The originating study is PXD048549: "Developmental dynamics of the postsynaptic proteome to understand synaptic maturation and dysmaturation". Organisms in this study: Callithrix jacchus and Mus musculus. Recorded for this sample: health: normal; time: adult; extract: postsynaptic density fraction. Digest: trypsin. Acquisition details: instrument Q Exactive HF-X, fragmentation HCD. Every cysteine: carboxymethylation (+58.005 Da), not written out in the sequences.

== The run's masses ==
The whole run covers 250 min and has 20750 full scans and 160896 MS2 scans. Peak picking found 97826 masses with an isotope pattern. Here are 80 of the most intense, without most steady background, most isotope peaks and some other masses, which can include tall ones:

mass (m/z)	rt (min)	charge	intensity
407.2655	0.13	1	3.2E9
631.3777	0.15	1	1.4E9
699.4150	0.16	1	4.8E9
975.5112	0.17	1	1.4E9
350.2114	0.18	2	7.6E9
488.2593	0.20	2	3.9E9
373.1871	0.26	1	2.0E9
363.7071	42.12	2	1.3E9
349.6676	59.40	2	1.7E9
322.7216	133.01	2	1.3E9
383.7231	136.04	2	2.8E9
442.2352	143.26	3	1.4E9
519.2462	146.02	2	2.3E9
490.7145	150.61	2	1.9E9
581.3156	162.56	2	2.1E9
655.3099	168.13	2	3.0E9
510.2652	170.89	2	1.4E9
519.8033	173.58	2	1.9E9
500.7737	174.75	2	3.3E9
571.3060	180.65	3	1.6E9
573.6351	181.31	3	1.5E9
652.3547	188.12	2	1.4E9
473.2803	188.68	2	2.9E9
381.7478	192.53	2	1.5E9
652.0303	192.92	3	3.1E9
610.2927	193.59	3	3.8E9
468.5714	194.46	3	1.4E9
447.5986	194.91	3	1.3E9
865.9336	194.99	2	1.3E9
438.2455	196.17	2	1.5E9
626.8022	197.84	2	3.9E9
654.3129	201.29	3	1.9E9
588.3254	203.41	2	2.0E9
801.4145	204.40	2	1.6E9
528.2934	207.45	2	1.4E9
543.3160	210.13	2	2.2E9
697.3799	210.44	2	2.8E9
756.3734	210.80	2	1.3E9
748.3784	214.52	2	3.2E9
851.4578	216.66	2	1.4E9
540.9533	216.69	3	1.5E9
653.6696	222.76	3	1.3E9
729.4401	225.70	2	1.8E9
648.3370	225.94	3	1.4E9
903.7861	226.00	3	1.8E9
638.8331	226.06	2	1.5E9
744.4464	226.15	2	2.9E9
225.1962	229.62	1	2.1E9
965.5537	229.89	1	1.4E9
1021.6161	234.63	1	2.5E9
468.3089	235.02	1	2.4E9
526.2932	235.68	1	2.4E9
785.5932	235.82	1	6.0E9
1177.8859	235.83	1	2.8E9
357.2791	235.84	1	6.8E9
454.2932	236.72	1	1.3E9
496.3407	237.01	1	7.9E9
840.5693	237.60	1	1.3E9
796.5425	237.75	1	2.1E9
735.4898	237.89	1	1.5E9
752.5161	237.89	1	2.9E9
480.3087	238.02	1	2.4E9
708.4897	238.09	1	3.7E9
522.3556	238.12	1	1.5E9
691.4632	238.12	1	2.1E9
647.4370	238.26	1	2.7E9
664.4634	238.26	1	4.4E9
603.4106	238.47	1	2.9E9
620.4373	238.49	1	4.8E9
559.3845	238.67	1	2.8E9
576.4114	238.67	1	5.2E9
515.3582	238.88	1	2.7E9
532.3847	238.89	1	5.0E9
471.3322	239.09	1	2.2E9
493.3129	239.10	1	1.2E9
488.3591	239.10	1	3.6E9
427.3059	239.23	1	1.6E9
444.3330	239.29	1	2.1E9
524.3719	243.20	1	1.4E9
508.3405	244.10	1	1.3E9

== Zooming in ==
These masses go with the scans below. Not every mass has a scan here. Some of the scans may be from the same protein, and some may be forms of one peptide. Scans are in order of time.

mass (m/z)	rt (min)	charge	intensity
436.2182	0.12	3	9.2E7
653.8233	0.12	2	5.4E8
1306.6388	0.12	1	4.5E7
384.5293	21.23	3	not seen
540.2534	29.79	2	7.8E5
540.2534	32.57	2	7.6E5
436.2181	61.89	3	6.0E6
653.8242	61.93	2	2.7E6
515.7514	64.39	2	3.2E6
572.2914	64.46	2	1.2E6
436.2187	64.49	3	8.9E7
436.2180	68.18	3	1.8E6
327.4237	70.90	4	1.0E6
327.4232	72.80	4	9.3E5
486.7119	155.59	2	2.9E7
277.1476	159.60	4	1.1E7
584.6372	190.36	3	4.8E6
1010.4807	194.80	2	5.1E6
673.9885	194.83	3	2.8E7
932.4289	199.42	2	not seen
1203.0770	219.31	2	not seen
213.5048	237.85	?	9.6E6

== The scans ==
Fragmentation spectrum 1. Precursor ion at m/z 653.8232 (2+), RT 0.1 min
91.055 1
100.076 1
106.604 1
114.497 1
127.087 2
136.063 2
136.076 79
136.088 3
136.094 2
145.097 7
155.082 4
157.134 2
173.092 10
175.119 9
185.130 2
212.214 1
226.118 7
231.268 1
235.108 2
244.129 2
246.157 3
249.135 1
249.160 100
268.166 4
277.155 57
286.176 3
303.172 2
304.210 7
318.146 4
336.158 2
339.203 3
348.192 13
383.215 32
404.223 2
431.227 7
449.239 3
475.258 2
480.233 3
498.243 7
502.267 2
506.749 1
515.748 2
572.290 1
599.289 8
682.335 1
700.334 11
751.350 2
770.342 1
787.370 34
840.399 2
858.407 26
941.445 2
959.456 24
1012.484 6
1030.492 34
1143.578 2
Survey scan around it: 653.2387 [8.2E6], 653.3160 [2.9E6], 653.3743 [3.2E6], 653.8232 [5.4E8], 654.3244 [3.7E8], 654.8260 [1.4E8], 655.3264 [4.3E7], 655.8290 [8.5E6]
Best hit: YLATASTTDHAR
Certainty: 0.99
From: Myelin basic protein (MBP, F7I916)
Annotated peaks: 249.160 [a2]; 136.076 [immonium Y]; 277.155 [b2]; 1030.492 [y10]; 787.370 [y7]; 383.215 [y3]; 858.407 [y8]; 959.456 [y9]; 348.192 [b3]; 700.334 [y6]; 173.092 [internal AT]; 175.119 [y1]; 599.289 [y5]; 226.118 [internal ATA-H2O]; 145.097 [internal AT-CO]; 431.227 [b4-H2O]; 498.243 [y4]; 1012.484 [y10-H2O]; 268.166 [internal LAT-H2O]; 155.082 [internal AT-H2O]; 480.233 [y9(2+)]; 286.176 [internal LAT]; 449.239 [b4]; 246.157 [y2]; 185.130 [internal LA]; 244.129 [internal ATA]; 941.445 [y9-H2O]; 1143.578 [y11]; 502.267 [b5-H2O]; 157.134 [internal LA-CO]; 515.748 [y10(2+)]; 840.399 [y8-H2O]; 770.342 [y7-NH3]; 506.749 [y10-H2O(2+)]; 572.290 [y11(2+)]

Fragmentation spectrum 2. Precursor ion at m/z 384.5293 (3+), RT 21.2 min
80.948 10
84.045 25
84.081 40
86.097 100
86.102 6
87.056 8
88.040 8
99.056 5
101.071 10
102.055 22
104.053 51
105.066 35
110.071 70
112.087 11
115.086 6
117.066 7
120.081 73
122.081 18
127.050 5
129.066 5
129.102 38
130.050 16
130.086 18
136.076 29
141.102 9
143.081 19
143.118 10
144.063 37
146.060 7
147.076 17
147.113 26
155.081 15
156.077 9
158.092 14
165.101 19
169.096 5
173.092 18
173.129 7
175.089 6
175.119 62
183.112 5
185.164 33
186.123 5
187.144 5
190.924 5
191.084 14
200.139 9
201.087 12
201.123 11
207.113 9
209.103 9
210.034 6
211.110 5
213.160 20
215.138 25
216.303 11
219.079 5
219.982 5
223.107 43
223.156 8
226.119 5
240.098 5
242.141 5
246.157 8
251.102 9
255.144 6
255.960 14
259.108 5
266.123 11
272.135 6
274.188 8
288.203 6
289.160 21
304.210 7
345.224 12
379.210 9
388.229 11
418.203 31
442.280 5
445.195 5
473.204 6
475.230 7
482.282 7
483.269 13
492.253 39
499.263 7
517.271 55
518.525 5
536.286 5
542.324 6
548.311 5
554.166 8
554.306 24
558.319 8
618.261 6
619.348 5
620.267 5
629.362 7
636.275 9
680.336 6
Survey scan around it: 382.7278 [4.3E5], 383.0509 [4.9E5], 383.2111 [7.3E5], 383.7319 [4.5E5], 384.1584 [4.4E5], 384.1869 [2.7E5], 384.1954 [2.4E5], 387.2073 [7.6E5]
Best hit: GSGKDSHHAVR picked at isotope +1
Certainty: 0.75
From: a variant or close relative of Myelin basic protein (MBP, F7I916), if the peptide is right
Annotated peaks: 110.071 [immonium H]; 175.119 [y1]; 223.107 [b5(2+)]; 84.081 [immonium K-NH3]; 158.092 [y1-NH3]; 345.224 [y3]; 112.087 [immonium R-NH3]; 88.040 [immonium D]; 274.188 [y2]; 482.282 [y4]; 117.066 [a2]; 127.050 [b2-H2O]; 619.348 [y5]

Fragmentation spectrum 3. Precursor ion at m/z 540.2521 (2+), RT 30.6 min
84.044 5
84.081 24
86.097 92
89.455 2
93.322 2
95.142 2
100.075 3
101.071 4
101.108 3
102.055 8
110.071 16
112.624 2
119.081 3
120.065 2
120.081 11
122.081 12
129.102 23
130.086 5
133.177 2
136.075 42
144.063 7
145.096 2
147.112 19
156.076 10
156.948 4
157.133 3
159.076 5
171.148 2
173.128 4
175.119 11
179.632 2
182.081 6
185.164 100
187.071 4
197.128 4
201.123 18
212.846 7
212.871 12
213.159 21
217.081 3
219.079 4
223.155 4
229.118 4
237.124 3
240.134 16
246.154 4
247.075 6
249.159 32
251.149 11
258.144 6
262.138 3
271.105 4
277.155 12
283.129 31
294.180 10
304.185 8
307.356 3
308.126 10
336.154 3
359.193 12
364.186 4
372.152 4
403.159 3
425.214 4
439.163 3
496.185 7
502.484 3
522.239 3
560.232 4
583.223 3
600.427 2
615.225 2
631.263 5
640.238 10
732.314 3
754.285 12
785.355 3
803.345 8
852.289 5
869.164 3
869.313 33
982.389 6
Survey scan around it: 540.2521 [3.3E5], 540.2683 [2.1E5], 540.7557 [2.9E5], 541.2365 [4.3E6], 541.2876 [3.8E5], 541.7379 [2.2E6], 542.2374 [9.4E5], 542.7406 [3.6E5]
Relative to scan 1, this peptide measures about 227.14 Da lighter. The peaks in common include that scan's b2. Moved by the same mass: that scan's y3 to 156.076 (y1 here), y4 to 271.105 (y2 here), y5 to 372.152 (y3 here), y7 to 560.232 (y5 here), y8 to 631.263 (y6 here).
Best hit: YLATASTTDH
Certainty: 0.85
From: Myelin basic protein (MBP, F7I916)
Annotated peaks: 86.097 [immonium L/I]; 136.075 [immonium Y]; 249.159 [a2]; 110.071 [immonium H]; 277.155 [b2]; 156.076 [y1]; 803.345 [y8]; 631.263 [y6]; 560.232 [y5]; 271.105 [y2]; 372.152 [y3]; 732.314 [y7]; 785.355 [y8-H2O]

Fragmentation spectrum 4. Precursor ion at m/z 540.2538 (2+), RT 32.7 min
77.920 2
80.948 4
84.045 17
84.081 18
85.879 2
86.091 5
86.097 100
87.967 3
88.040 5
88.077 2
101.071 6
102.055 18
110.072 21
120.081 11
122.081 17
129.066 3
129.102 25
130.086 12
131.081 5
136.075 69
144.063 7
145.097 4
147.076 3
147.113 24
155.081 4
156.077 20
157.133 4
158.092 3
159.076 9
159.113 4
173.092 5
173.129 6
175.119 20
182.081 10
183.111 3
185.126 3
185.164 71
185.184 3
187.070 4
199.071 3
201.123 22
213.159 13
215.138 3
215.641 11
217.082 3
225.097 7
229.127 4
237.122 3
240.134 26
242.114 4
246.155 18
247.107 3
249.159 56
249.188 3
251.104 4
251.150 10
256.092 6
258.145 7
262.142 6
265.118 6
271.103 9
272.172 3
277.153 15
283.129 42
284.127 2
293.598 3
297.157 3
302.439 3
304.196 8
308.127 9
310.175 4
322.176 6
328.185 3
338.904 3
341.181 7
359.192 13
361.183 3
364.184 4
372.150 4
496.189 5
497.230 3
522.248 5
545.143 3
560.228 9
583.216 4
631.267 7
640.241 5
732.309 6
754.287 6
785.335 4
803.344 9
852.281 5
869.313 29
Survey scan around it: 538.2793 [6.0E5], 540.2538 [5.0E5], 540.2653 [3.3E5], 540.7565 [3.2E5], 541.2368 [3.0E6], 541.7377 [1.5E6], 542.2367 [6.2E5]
Same precursor as scan 3, but 2 min later. Recurring here: scan 3's b2, y1, y2, y3, y5, y6, y7 and y8.
Best hit: YLATASTTDH
Certainty: 0.85
From: Myelin basic protein (MBP, F7I916)
Annotated peaks: 86.097 [immonium L/I]; 136.075 [immonium Y]; 249.159 [a2]; 110.072 [immonium H]; 156.077 [y1]; 277.153 [b2]; 271.103 [y2]; 560.228 [y5]; 803.344 [y8]; 631.267 [y6]; 732.309 [y7]; 88.040 [immonium D]; 372.150 [y3]; 785.335 [y8-H2O]

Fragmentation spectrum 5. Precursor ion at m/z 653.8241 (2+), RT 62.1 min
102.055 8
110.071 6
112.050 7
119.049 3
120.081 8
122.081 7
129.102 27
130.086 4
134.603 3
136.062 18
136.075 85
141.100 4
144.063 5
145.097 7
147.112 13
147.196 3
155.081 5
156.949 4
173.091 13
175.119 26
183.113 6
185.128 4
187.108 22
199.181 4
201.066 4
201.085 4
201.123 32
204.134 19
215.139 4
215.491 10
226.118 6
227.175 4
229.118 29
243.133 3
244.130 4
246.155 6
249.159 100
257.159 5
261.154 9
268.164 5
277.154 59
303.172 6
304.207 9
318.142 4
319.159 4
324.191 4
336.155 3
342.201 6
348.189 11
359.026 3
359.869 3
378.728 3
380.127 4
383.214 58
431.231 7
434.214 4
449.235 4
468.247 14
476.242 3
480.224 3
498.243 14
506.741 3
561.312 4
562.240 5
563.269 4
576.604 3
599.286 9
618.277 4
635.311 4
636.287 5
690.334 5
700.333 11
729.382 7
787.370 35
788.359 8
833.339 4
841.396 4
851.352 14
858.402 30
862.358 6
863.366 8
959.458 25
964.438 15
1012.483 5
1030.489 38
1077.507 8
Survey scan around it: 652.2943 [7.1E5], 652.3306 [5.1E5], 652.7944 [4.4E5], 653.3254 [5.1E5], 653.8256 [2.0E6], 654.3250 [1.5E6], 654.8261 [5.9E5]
Same precursor as scan 1, but 62 min later. The peaks in common include that scan's y4, y5, y6, y7, y8, y9, y9(2+) and y10.
Best hit: YLATASTTDHAR
Certainty: 0.99
From: Myelin basic protein (MBP, F7I916)
Annotated peaks: 249.159 [a2]; 136.075 [immonium Y]; 277.154 [b2]; 383.214 [y3]; 1030.489 [y10]; 787.370 [y7]; 858.402 [y8]; 175.119 [y1]; 959.458 [y9]; 498.243 [y4]; 173.091 [internal AT]; 348.189 [b3]; 700.333 [y6]; 599.286 [y5]; 431.231 [b4-H2O]; 145.097 [internal AT-CO]; 226.118 [internal ATA-H2O]; 110.071 [immonium H]; 246.155 [y2]; 155.081 [internal AT-H2O]; 690.334 [b7-H2O]; 1012.483 [y10-H2O]; 244.130 [internal ATA]; 449.235 [b4]; 185.128 [internal LA]; 506.741 [y10-H2O(2+)]; 480.224 [y9(2+)]

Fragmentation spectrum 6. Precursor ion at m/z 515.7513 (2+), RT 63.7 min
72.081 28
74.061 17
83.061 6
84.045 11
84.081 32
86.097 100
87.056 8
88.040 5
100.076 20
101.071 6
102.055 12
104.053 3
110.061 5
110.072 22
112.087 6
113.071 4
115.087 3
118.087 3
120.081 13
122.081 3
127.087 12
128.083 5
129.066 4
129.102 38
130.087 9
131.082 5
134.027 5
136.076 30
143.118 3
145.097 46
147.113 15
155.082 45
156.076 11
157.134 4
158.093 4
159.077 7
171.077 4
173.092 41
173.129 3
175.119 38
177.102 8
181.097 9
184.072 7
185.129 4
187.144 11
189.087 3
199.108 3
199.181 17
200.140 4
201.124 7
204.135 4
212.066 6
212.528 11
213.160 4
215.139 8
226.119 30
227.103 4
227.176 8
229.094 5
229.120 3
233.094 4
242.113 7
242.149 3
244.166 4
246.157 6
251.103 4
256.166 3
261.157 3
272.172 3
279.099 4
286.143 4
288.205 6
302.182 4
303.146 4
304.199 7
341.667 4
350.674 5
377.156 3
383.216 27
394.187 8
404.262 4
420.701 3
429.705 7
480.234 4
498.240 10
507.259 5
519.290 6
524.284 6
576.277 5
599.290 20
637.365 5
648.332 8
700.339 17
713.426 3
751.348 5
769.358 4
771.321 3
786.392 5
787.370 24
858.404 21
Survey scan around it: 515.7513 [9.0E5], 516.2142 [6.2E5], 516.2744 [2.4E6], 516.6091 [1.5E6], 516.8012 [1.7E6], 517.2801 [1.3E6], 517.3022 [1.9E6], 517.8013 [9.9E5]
Against scan 1, this peptide measures about 276.14 Da lighter. Shared peaks include that scan's y2, y3, y4, y5, y6, y7, y8 and y9(2+). Moved by the same mass: that scan's b4 to 173.092 (b2 here).
Best hit: ATASTTDHAR
Certainty: 0.99
From: Myelin basic protein (MBP, F7I916)
Annotated peaks: 145.097 [a2]; 155.082 [b2-H2O]; 173.092 [b2]; 175.119 [y1]; 226.119 [b3-H2O]; 383.216 [y3]; 787.370 [y7]; 110.072 [immonium H]; 858.404 [y8]; 599.290 [y5]; 700.339 [y6]; 74.061 [immonium T]; 498.240 [y4]; 394.187 [y7(2+)]; 429.705 [y8(2+)]; 246.157 [y2]; 112.087 [immonium R-NH3]; 350.674 [y6(2+)]; 88.040 [immonium D]; 480.234 [y9(2+)]; 769.358 [y7-H2O]; 158.093 [y1-NH3]; 341.667 [y6-H2O(2+)]; 420.701 [y8-H2O(2+)]

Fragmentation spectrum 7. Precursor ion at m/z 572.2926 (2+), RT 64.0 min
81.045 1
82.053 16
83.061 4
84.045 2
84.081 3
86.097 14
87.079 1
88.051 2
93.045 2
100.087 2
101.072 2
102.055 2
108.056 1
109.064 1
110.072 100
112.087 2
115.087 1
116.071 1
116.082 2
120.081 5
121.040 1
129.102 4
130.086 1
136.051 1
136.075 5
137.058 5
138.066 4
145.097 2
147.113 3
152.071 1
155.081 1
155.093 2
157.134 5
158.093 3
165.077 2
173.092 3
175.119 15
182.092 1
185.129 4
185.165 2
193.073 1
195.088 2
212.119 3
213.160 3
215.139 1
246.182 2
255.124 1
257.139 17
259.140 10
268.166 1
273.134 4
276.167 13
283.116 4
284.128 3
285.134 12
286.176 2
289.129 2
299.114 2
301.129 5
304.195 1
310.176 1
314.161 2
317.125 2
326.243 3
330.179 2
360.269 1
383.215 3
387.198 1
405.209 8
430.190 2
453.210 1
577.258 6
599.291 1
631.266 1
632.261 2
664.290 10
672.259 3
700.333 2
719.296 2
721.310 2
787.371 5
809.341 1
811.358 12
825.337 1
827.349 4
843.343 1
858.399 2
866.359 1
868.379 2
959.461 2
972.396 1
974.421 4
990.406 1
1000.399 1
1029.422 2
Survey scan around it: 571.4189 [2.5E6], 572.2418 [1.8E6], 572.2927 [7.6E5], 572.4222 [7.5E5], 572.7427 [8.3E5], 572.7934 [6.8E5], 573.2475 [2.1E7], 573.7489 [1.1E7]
Relative to scan 6, this peptide measures about 113.08 Da heavier. Recurring here: scan 6's y1, y3, y5, y6, y7 and y8. Moved by the same mass: scan 6's b2 to 286.176 (b3 here).
Best hit: LATASTTDHAR
Certainty: 0.85
From: Myelin basic protein (MBP, F7I916)
Annotated peaks: 110.072 [immonium H]; 175.119 [y1]; 86.097 [immonium L/I]; 157.134 [a2]; 787.371 [y7]; 185.129 [b2]; 383.215 [y3]; 158.093 [y1-NH3]; 112.087 [immonium R-NH3]; 286.176 [b3]; 959.461 [y9]; 858.399 [y8]; 700.333 [y6]; 599.291 [y5]; 268.166 [b3-H2O]

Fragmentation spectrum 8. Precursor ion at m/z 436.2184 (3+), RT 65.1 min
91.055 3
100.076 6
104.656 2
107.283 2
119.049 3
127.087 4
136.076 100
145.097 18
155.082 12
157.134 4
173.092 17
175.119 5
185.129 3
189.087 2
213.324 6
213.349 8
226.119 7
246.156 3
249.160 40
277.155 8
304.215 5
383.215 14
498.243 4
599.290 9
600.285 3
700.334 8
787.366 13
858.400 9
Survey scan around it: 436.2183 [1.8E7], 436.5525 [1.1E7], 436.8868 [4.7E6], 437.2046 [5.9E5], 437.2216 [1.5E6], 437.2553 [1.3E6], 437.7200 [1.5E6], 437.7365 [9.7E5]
The same neutral mass as scan 5, at another charge, but 3 min later. The peaks in common include scan 5's y1, y2, y3, y4, y5, y6, y7 and y8.
Best hit: YLATASTTDHAR
Certainty: 0.99
From: Myelin basic protein (MBP, F7I916)
Annotated peaks: 136.076 [immonium Y]; 249.160 [a2]; 145.097 [internal AT-CO]; 173.092 [internal AT]; 383.215 [y3]; 787.366 [y7]; 155.082 [internal AT-H2O]; 599.290 [y5]; 858.400 [y8]; 277.155 [b2]; 700.334 [y6]; 175.119 [y1]; 498.243 [y4]; 157.134 [internal LA-CO]; 185.129 [internal LA]; 246.156 [y2]; 189.087 [internal ST]

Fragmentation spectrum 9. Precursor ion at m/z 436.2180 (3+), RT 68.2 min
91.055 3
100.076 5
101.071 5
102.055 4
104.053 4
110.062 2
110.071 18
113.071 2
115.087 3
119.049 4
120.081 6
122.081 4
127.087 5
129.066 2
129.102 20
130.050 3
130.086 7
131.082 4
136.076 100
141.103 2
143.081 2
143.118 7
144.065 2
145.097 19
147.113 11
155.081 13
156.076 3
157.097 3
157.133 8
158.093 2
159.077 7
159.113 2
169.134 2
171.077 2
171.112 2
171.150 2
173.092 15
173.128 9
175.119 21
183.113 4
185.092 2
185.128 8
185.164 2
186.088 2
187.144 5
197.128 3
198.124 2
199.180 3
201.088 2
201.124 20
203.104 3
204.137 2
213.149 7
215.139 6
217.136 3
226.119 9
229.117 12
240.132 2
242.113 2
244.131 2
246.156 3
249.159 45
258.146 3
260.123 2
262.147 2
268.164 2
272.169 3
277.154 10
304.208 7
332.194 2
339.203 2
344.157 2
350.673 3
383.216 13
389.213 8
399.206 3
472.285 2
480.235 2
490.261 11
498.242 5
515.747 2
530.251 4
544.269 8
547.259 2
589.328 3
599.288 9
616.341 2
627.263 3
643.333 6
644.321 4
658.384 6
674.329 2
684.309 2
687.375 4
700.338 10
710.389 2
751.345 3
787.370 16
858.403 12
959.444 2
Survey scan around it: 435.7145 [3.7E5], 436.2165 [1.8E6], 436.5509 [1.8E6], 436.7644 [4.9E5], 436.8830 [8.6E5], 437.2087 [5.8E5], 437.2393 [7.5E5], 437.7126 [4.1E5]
Same neutral mass as scan 1, at another charge, but 68 min later. Recurring here: that scan's y4, y5, y6, y7, y8, y9, y9(2+) and y10(2+).
Best hit: YLATASTTDHAR
Certainty: 0.99
From: Myelin basic protein (MBP, F7I916)
Annotated peaks: 136.076 [immonium Y]; 249.159 [a2]; 175.119 [y1]; 145.097 [internal AT-CO]; 110.071 [immonium H]; 787.370 [y7]; 173.092 [internal AT]; 155.081 [internal AT-H2O]; 383.216 [y3]; 858.403 [y8]; 700.338 [y6]; 277.154 [b2]; 226.119 [internal ATA-H2O]; 599.288 [y5]; 185.128 [internal LA]; 157.133 [internal LA-CO]; 159.077 [internal AS]; 498.242 [y4]; 131.082 [internal AS-CO]; 203.104 [internal TT]; 246.156 [y2]; 350.673 [y6(2+)]; 242.113 [internal TAS-H2O]; 959.444 [y9]; 158.093 [y1-NH3]; 244.131 [internal ATA]; 480.235 [y9(2+)]; 260.123 [internal TAS]; 185.092 [internal TT-H2O]; 515.747 [y10(2+)]

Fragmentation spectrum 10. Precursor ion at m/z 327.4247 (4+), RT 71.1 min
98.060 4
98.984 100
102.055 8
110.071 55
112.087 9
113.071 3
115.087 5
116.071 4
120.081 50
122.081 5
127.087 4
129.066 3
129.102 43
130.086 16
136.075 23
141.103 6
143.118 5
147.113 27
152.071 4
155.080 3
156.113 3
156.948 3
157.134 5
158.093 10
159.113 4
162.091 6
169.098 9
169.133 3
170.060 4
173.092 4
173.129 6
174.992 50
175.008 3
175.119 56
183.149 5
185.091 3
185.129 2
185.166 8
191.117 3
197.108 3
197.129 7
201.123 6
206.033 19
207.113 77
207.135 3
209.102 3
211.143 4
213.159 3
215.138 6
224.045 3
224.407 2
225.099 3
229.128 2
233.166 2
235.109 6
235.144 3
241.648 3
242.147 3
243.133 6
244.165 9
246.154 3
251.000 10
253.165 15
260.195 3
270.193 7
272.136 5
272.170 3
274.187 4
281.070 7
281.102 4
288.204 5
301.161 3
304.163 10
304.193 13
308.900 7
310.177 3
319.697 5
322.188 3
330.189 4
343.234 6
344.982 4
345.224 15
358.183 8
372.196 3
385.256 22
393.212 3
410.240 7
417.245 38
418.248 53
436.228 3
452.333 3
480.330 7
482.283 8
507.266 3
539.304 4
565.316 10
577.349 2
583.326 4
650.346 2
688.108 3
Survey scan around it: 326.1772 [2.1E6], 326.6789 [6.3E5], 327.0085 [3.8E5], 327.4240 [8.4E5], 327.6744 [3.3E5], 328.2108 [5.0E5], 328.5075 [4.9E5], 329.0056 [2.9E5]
Best hit: RGSGKDSHHAVR
Certainty: 0.99
From: a variant or close relative of Myelin basic protein (MBP, F7I916)
Annotated peaks: 175.119 [y1]; 110.071 [immonium H]; 345.224 [y3]; 158.093 [y1-NH3]; 112.087 [immonium R-NH3]; 358.183 [b4]; 482.283 [y4]; 330.189 [a4]; 274.187 [y2]; 301.161 [b3]; 436.228 [precursor(3+)]; 310.177 [y5(2+)]; 241.648 [y4(2+)]

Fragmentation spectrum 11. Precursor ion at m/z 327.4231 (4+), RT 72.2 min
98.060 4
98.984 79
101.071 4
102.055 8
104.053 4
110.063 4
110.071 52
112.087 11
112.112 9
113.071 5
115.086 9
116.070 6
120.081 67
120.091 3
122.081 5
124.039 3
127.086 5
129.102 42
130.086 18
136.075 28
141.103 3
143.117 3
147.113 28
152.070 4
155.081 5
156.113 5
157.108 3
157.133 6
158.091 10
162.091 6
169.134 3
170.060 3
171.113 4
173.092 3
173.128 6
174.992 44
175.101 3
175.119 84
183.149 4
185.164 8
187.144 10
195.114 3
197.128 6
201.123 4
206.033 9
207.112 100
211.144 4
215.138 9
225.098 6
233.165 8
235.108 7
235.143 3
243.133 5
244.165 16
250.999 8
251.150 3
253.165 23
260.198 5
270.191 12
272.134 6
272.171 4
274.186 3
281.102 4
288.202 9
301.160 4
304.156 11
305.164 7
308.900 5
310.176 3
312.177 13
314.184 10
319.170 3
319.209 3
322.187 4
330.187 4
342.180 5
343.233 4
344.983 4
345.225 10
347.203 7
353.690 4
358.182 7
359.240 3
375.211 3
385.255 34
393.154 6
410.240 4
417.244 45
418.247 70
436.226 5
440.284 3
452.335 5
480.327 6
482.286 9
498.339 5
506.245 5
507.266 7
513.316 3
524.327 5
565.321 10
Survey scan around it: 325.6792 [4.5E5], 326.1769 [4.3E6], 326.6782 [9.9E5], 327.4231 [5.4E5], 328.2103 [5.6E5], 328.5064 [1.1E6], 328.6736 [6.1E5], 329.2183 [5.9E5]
The same precursor as scan 10. The peaks in common include scan 10's b3, b4, y1, y2, y3, y4 and y5(2+).
Best hit: RGSGKDSHHAVR
Certainty: 0.99
From: a variant or close relative of Myelin basic protein (MBP, F7I916)
Annotated peaks: 175.119 [y1]; 110.071 [immonium H]; 112.087 [immonium R-NH3]; 345.225 [y3]; 158.091 [y1-NH3]; 482.286 [y4]; 358.182 [b4]; 436.226 [precursor(3+)]; 330.187 [a4]; 353.690 [y6(2+)]; 301.160 [b3]; 274.186 [y2]; 310.176 [y5(2+)]; 157.108 [y1-H2O]

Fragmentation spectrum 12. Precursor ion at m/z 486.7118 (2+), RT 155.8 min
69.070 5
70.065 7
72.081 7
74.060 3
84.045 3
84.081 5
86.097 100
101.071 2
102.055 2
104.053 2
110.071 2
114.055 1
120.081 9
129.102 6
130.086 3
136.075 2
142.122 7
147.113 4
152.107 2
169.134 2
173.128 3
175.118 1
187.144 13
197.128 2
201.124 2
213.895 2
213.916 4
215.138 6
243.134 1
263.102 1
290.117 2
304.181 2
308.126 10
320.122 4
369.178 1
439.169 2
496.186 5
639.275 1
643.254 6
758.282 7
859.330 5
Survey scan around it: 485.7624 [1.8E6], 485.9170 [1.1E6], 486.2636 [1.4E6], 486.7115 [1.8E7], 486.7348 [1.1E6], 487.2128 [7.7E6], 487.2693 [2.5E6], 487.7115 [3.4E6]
Best hit: ITDFGMCK
Certainty: 0.99
From: Protein kinase C (PRKCG, U3ENS3)
Annotated peaks: 86.097 [immonium L/I]; 187.144 [a2]; 308.126 [y2]; 120.081 [immonium F]; 758.282 [y6]; 215.138 [b2]; 643.254 [y5]; 129.102 [y1-H2O]; 496.186 [y4]; 859.330 [y7]; 84.081 [immonium K-NH3]; 320.122 [internal DFG]; 147.113 [y1]; 74.060 [immonium T]; 130.086 [y1-NH3]; 439.169 [y3]; 290.117 [y2-H2O]; 104.053 [immonium M]; 197.128 [b2-H2O]; 263.102 [internal DF]

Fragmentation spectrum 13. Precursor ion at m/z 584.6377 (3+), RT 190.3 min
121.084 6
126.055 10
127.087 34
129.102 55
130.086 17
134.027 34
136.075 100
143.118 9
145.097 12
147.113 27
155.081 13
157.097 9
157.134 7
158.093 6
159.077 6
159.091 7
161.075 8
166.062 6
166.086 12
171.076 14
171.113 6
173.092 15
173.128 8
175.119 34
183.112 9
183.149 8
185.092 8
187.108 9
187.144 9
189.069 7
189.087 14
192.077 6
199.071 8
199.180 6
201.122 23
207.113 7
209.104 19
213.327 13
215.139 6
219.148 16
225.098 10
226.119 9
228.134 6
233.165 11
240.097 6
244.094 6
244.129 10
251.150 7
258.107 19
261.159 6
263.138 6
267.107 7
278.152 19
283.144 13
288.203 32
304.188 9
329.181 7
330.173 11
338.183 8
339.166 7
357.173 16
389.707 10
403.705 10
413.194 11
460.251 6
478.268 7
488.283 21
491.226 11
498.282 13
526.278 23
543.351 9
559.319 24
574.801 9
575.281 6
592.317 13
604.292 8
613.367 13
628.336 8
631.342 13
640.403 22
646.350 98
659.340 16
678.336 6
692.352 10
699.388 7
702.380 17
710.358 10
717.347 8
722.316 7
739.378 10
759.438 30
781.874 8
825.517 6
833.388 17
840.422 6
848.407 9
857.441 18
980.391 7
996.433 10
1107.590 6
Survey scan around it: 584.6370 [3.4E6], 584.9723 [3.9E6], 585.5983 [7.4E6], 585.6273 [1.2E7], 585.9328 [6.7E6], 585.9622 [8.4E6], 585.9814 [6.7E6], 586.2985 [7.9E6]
Best hit: GPGGRPHFLTQLHSTF
Certainty: 0.75
From: Protein kinase C (PRKCG, U3ENS3), if the peptide is right
Annotated peaks: 127.087 [a2]; 659.340 [b7]; 631.342 [b12(2+)]; 155.081 [b2]; 166.086 [y1]; 330.173 [b7(2+)]; 491.226 [y4]; 403.705 [b8(2+)]; 574.801 [b11(2+)]; 460.251 [b9(2+)]

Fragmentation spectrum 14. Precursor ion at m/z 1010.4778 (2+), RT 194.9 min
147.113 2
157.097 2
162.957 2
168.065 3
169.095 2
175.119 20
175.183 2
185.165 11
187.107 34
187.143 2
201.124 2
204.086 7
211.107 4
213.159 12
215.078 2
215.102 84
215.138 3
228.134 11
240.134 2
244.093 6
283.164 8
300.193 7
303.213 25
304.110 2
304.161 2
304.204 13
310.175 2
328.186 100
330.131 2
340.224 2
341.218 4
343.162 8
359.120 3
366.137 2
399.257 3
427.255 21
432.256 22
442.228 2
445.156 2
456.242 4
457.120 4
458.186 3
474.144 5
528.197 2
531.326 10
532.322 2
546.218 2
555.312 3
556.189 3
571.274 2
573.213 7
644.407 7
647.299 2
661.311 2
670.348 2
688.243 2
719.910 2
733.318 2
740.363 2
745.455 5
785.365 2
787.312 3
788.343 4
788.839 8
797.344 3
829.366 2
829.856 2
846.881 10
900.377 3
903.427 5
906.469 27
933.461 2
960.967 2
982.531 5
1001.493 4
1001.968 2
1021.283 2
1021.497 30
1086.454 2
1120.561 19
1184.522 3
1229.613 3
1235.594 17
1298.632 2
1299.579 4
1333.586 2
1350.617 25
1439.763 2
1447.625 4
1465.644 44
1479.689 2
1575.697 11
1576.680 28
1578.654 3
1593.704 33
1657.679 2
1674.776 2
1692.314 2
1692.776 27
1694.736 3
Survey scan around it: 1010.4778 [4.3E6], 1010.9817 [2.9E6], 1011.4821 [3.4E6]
Best hit: DVIVQDDDVDCTLVEKR
Certainty: 0.99
From: Protein kinase C (PRKCG, U3ENS3)
Annotated peaks: 328.186 [b3]; 215.102 [b2]; 1465.644 [y12]; 187.107 [a2]; 1593.704 [y13]; 1021.497 [y8]; 1576.680 [y13-NH3]; 906.469 [y7]; 1692.776 [y14]; 1350.617 [y11]; 303.213 [y2]; 432.256 [y3]; 427.255 [b4]; 175.119 [y1]; 1120.561 [y9]; 1235.594 [y10]; 213.159 [internal VI]; 1575.697 [y13-H2O]; 228.134 [internal VQ]; 185.165 [internal VI-CO]; 531.326 [y4]; 846.881 [y14(2+)]; 343.162 [internal VQD]; 788.839 [y13-NH3(2+)]; 644.407 [y5]; 300.193 [a3]; 244.093 [internal QD]; 474.144 [internal QDDD]; 745.455 [y6]; 903.427 [y15(2+)]; 1447.625 [y12-H2O]; 341.218 [internal IVQ]; 456.242 [internal IVQD]; 788.343 [y13-H2O(2+)]; 458.186 [internal VQDD]; 215.138 [internal TL]; 359.120 [internal QDD]; 399.257 [a4]; 555.312 [b5]; 1333.586 [y11-NH3]; 733.318 [y12(2+)]; 1001.968 [precursor-NH3(2+)]; 187.143 [internal TL-CO]; 785.365 [b7]; 310.175 [b3-H2O]; 1674.776 [y14-H2O]; 445.156 [internal DDDV]; 330.131 [internal DDV]

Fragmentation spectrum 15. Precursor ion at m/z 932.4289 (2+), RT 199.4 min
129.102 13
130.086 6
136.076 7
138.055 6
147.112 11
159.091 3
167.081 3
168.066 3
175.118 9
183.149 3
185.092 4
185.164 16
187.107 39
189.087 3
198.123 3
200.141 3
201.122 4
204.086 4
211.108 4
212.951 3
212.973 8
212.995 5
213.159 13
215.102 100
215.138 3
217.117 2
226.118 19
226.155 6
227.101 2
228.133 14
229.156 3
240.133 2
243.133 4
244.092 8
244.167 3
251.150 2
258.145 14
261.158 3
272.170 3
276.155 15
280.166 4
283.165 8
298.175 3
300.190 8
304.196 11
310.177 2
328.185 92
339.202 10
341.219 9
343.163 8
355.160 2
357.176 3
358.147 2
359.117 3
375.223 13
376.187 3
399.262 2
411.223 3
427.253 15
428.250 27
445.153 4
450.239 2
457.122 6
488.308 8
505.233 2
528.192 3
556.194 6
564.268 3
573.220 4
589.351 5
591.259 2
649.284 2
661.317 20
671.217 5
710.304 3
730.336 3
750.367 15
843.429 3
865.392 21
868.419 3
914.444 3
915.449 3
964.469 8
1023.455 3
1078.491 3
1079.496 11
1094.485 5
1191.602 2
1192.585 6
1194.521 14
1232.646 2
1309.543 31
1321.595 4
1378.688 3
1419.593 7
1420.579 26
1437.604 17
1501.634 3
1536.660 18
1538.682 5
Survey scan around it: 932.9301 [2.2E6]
Compared with scan 14, this peptide measures about 156.10 Da lighter. Shared peaks include that scan's b2, b3 and b4. Shifted by that mass: that scan's y2 to 147.112 (y1 here), y3 to 276.155 (y2 here), y4 to 375.223 (y3 here), y5 to 488.308 (y4 here), y6 to 589.351 (y5 here).
Best hit: DVIVQDDDVDCTLVEK
Certainty: 0.99
From: Protein kinase C (PRKCG, U3ENS3)
Annotated peaks: 215.102 [b2]; 328.185 [b3]; 187.107 [a2]; 1309.543 [y11]; 1420.579 [y12-NH3]; 865.392 [y7]; 1536.660 [y13]; 1437.604 [y12]; 185.164 [internal VI-CO]; 427.253 [b4]; 750.367 [y6]; 276.155 [y2]; 1194.521 [y10]; 228.133 [internal VQ]; 258.145 [y2-H2O]; 375.223 [y3]; 213.159 [internal VI]; 129.102 [y1-H2O]; 1079.496 [y9]; 147.112 [y1]; 341.219 [internal IVQ]; 964.469 [y8]; 343.163 [internal VQD]; 300.190 [a3]; 488.308 [y4]; 244.092 [internal QD]; 1419.593 [y12-H2O]; 130.086 [y1-NH3]; 589.351 [y5]; 445.153 [internal DDDV]; 710.304 [y12-H2O(2+)]; 359.117 [internal QDD]; 215.138 [internal TL]; 200.141 [internal VQ-CO]; 310.177 [b3-H2O]; 399.262 [a4]

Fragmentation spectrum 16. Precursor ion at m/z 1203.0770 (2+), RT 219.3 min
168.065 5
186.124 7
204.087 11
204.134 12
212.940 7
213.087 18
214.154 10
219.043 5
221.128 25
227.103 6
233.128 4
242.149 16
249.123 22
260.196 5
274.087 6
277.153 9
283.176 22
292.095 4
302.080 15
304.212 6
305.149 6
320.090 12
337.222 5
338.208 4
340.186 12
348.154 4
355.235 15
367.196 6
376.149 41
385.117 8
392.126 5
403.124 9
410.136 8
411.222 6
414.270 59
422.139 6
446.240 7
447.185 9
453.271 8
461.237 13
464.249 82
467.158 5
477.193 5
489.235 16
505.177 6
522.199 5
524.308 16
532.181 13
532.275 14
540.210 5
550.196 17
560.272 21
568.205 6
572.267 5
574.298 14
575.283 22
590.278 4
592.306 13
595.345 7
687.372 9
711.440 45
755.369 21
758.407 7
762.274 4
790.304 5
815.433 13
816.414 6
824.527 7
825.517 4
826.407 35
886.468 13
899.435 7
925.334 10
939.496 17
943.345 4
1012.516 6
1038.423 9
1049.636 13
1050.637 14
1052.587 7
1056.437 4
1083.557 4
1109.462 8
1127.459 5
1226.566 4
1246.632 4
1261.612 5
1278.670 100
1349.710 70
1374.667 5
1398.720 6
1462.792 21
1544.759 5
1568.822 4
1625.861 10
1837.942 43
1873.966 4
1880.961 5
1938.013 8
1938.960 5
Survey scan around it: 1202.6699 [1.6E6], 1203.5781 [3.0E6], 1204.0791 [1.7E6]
Best hit: TFCGTPDYIAPEIIAYQPYGK
Certainty: 0.99
From: Protein kinase C (PRKCG, U3ENS3) (or a close relative)
Annotated peaks: 1278.670 [y11]; 464.249 [y4]; 1349.710 [y12]; 1837.942 [y16]; 376.149 [internal PDY]; 826.407 [y7]; 221.128 [a2]; 575.283 [y5-NH3]; 249.123 [b2]; 755.369 [y6]; 560.272 [internal PDYIA]; 1462.792 [y13]; 213.087 [internal PD]; 939.496 [y8]; 550.196 [b5-H2O]; 524.308 [internal PEIIA]; 489.235 [internal PDYI]; 302.080 [internal CGT-H2O]; 592.306 [y5]; 340.186 [internal PEI]; 320.090 [internal CGT]; 204.134 [y2]; 925.334 [b8-H2O]; 1625.861 [y14]; 687.372 [internal PEIIAY]; 1038.423 [b9-H2O]; 277.153 [internal YI]; 453.271 [internal PEII]; 410.136 [b3]; 1109.462 [b10-H2O]; 186.124 [y2-H2O]; 446.240 [y4-H2O]; 1052.587 [y9]; 568.205 [b5]; 227.103 [internal PE]; 367.196 [y3]; 411.222 [internal IAPE]; 1938.960 [y17]; 219.043 [internal CG]; 540.210 [a5]; 467.158 [b4]; 392.126 [b3-H2O]; 1127.459 [b10]; 477.193 [internal TPDY]; 762.274 [b7-H2O]; 1056.437 [b9]; 943.345 [b8]

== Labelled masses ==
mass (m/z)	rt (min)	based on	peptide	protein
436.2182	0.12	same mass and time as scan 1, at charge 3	YLATASTTDHAR	MBP
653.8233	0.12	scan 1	YLATASTTDHAR	MBP
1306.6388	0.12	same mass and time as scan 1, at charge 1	YLATASTTDHAR	MBP
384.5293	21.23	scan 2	GSGKDSHHAVR picked at isotope +1 (uncertain)	a variant or close relative of MBP, if the peptide is right
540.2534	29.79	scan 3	YLATASTTDH	MBP
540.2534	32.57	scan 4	YLATASTTDH	MBP
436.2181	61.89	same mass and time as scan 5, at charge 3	YLATASTTDHAR	MBP
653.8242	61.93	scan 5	YLATASTTDHAR	MBP
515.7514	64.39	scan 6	ATASTTDHAR	MBP
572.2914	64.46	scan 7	LATASTTDHAR	MBP
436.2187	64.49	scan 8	YLATASTTDHAR	MBP
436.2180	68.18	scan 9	YLATASTTDHAR	MBP
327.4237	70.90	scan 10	RGSGKDSHHAVR	a variant or close relative of MBP
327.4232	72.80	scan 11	RGSGKDSHHAVR	a variant or close relative of MBP
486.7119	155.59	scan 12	ITDFGMCK	PRKCG
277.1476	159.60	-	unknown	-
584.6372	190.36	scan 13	GPGGRPHFLTQLHSTF (uncertain)	PRKCG, if the peptide is right
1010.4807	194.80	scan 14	DVIVQDDDVDCTLVEKR	PRKCG
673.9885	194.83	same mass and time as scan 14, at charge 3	DVIVQDDDVDCTLVEKR	PRKCG
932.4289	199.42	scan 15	DVIVQDDDVDCTLVEK	PRKCG
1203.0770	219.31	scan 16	TFCGTPDYIAPEIIAYQPYGK	PRKCG (or a close relative)
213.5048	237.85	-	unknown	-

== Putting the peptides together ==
- Scans 1, 3, 4, 5, 6, 7, 8, 9, 10 and 11: 5 peptides of Myelin basic protein (MBP, F7I916) or of its close relatives. Scan 2 may belong here too.
- Scans 12, 14, 15 and 16: 4 peptides of Protein kinase C (PRKCG, U3ENS3). These scans cover residues 386-402, 497-504 and 515-535 of its 698 residues. 1 of the peptides could also come from a close relative. Scan 13 may belong here too.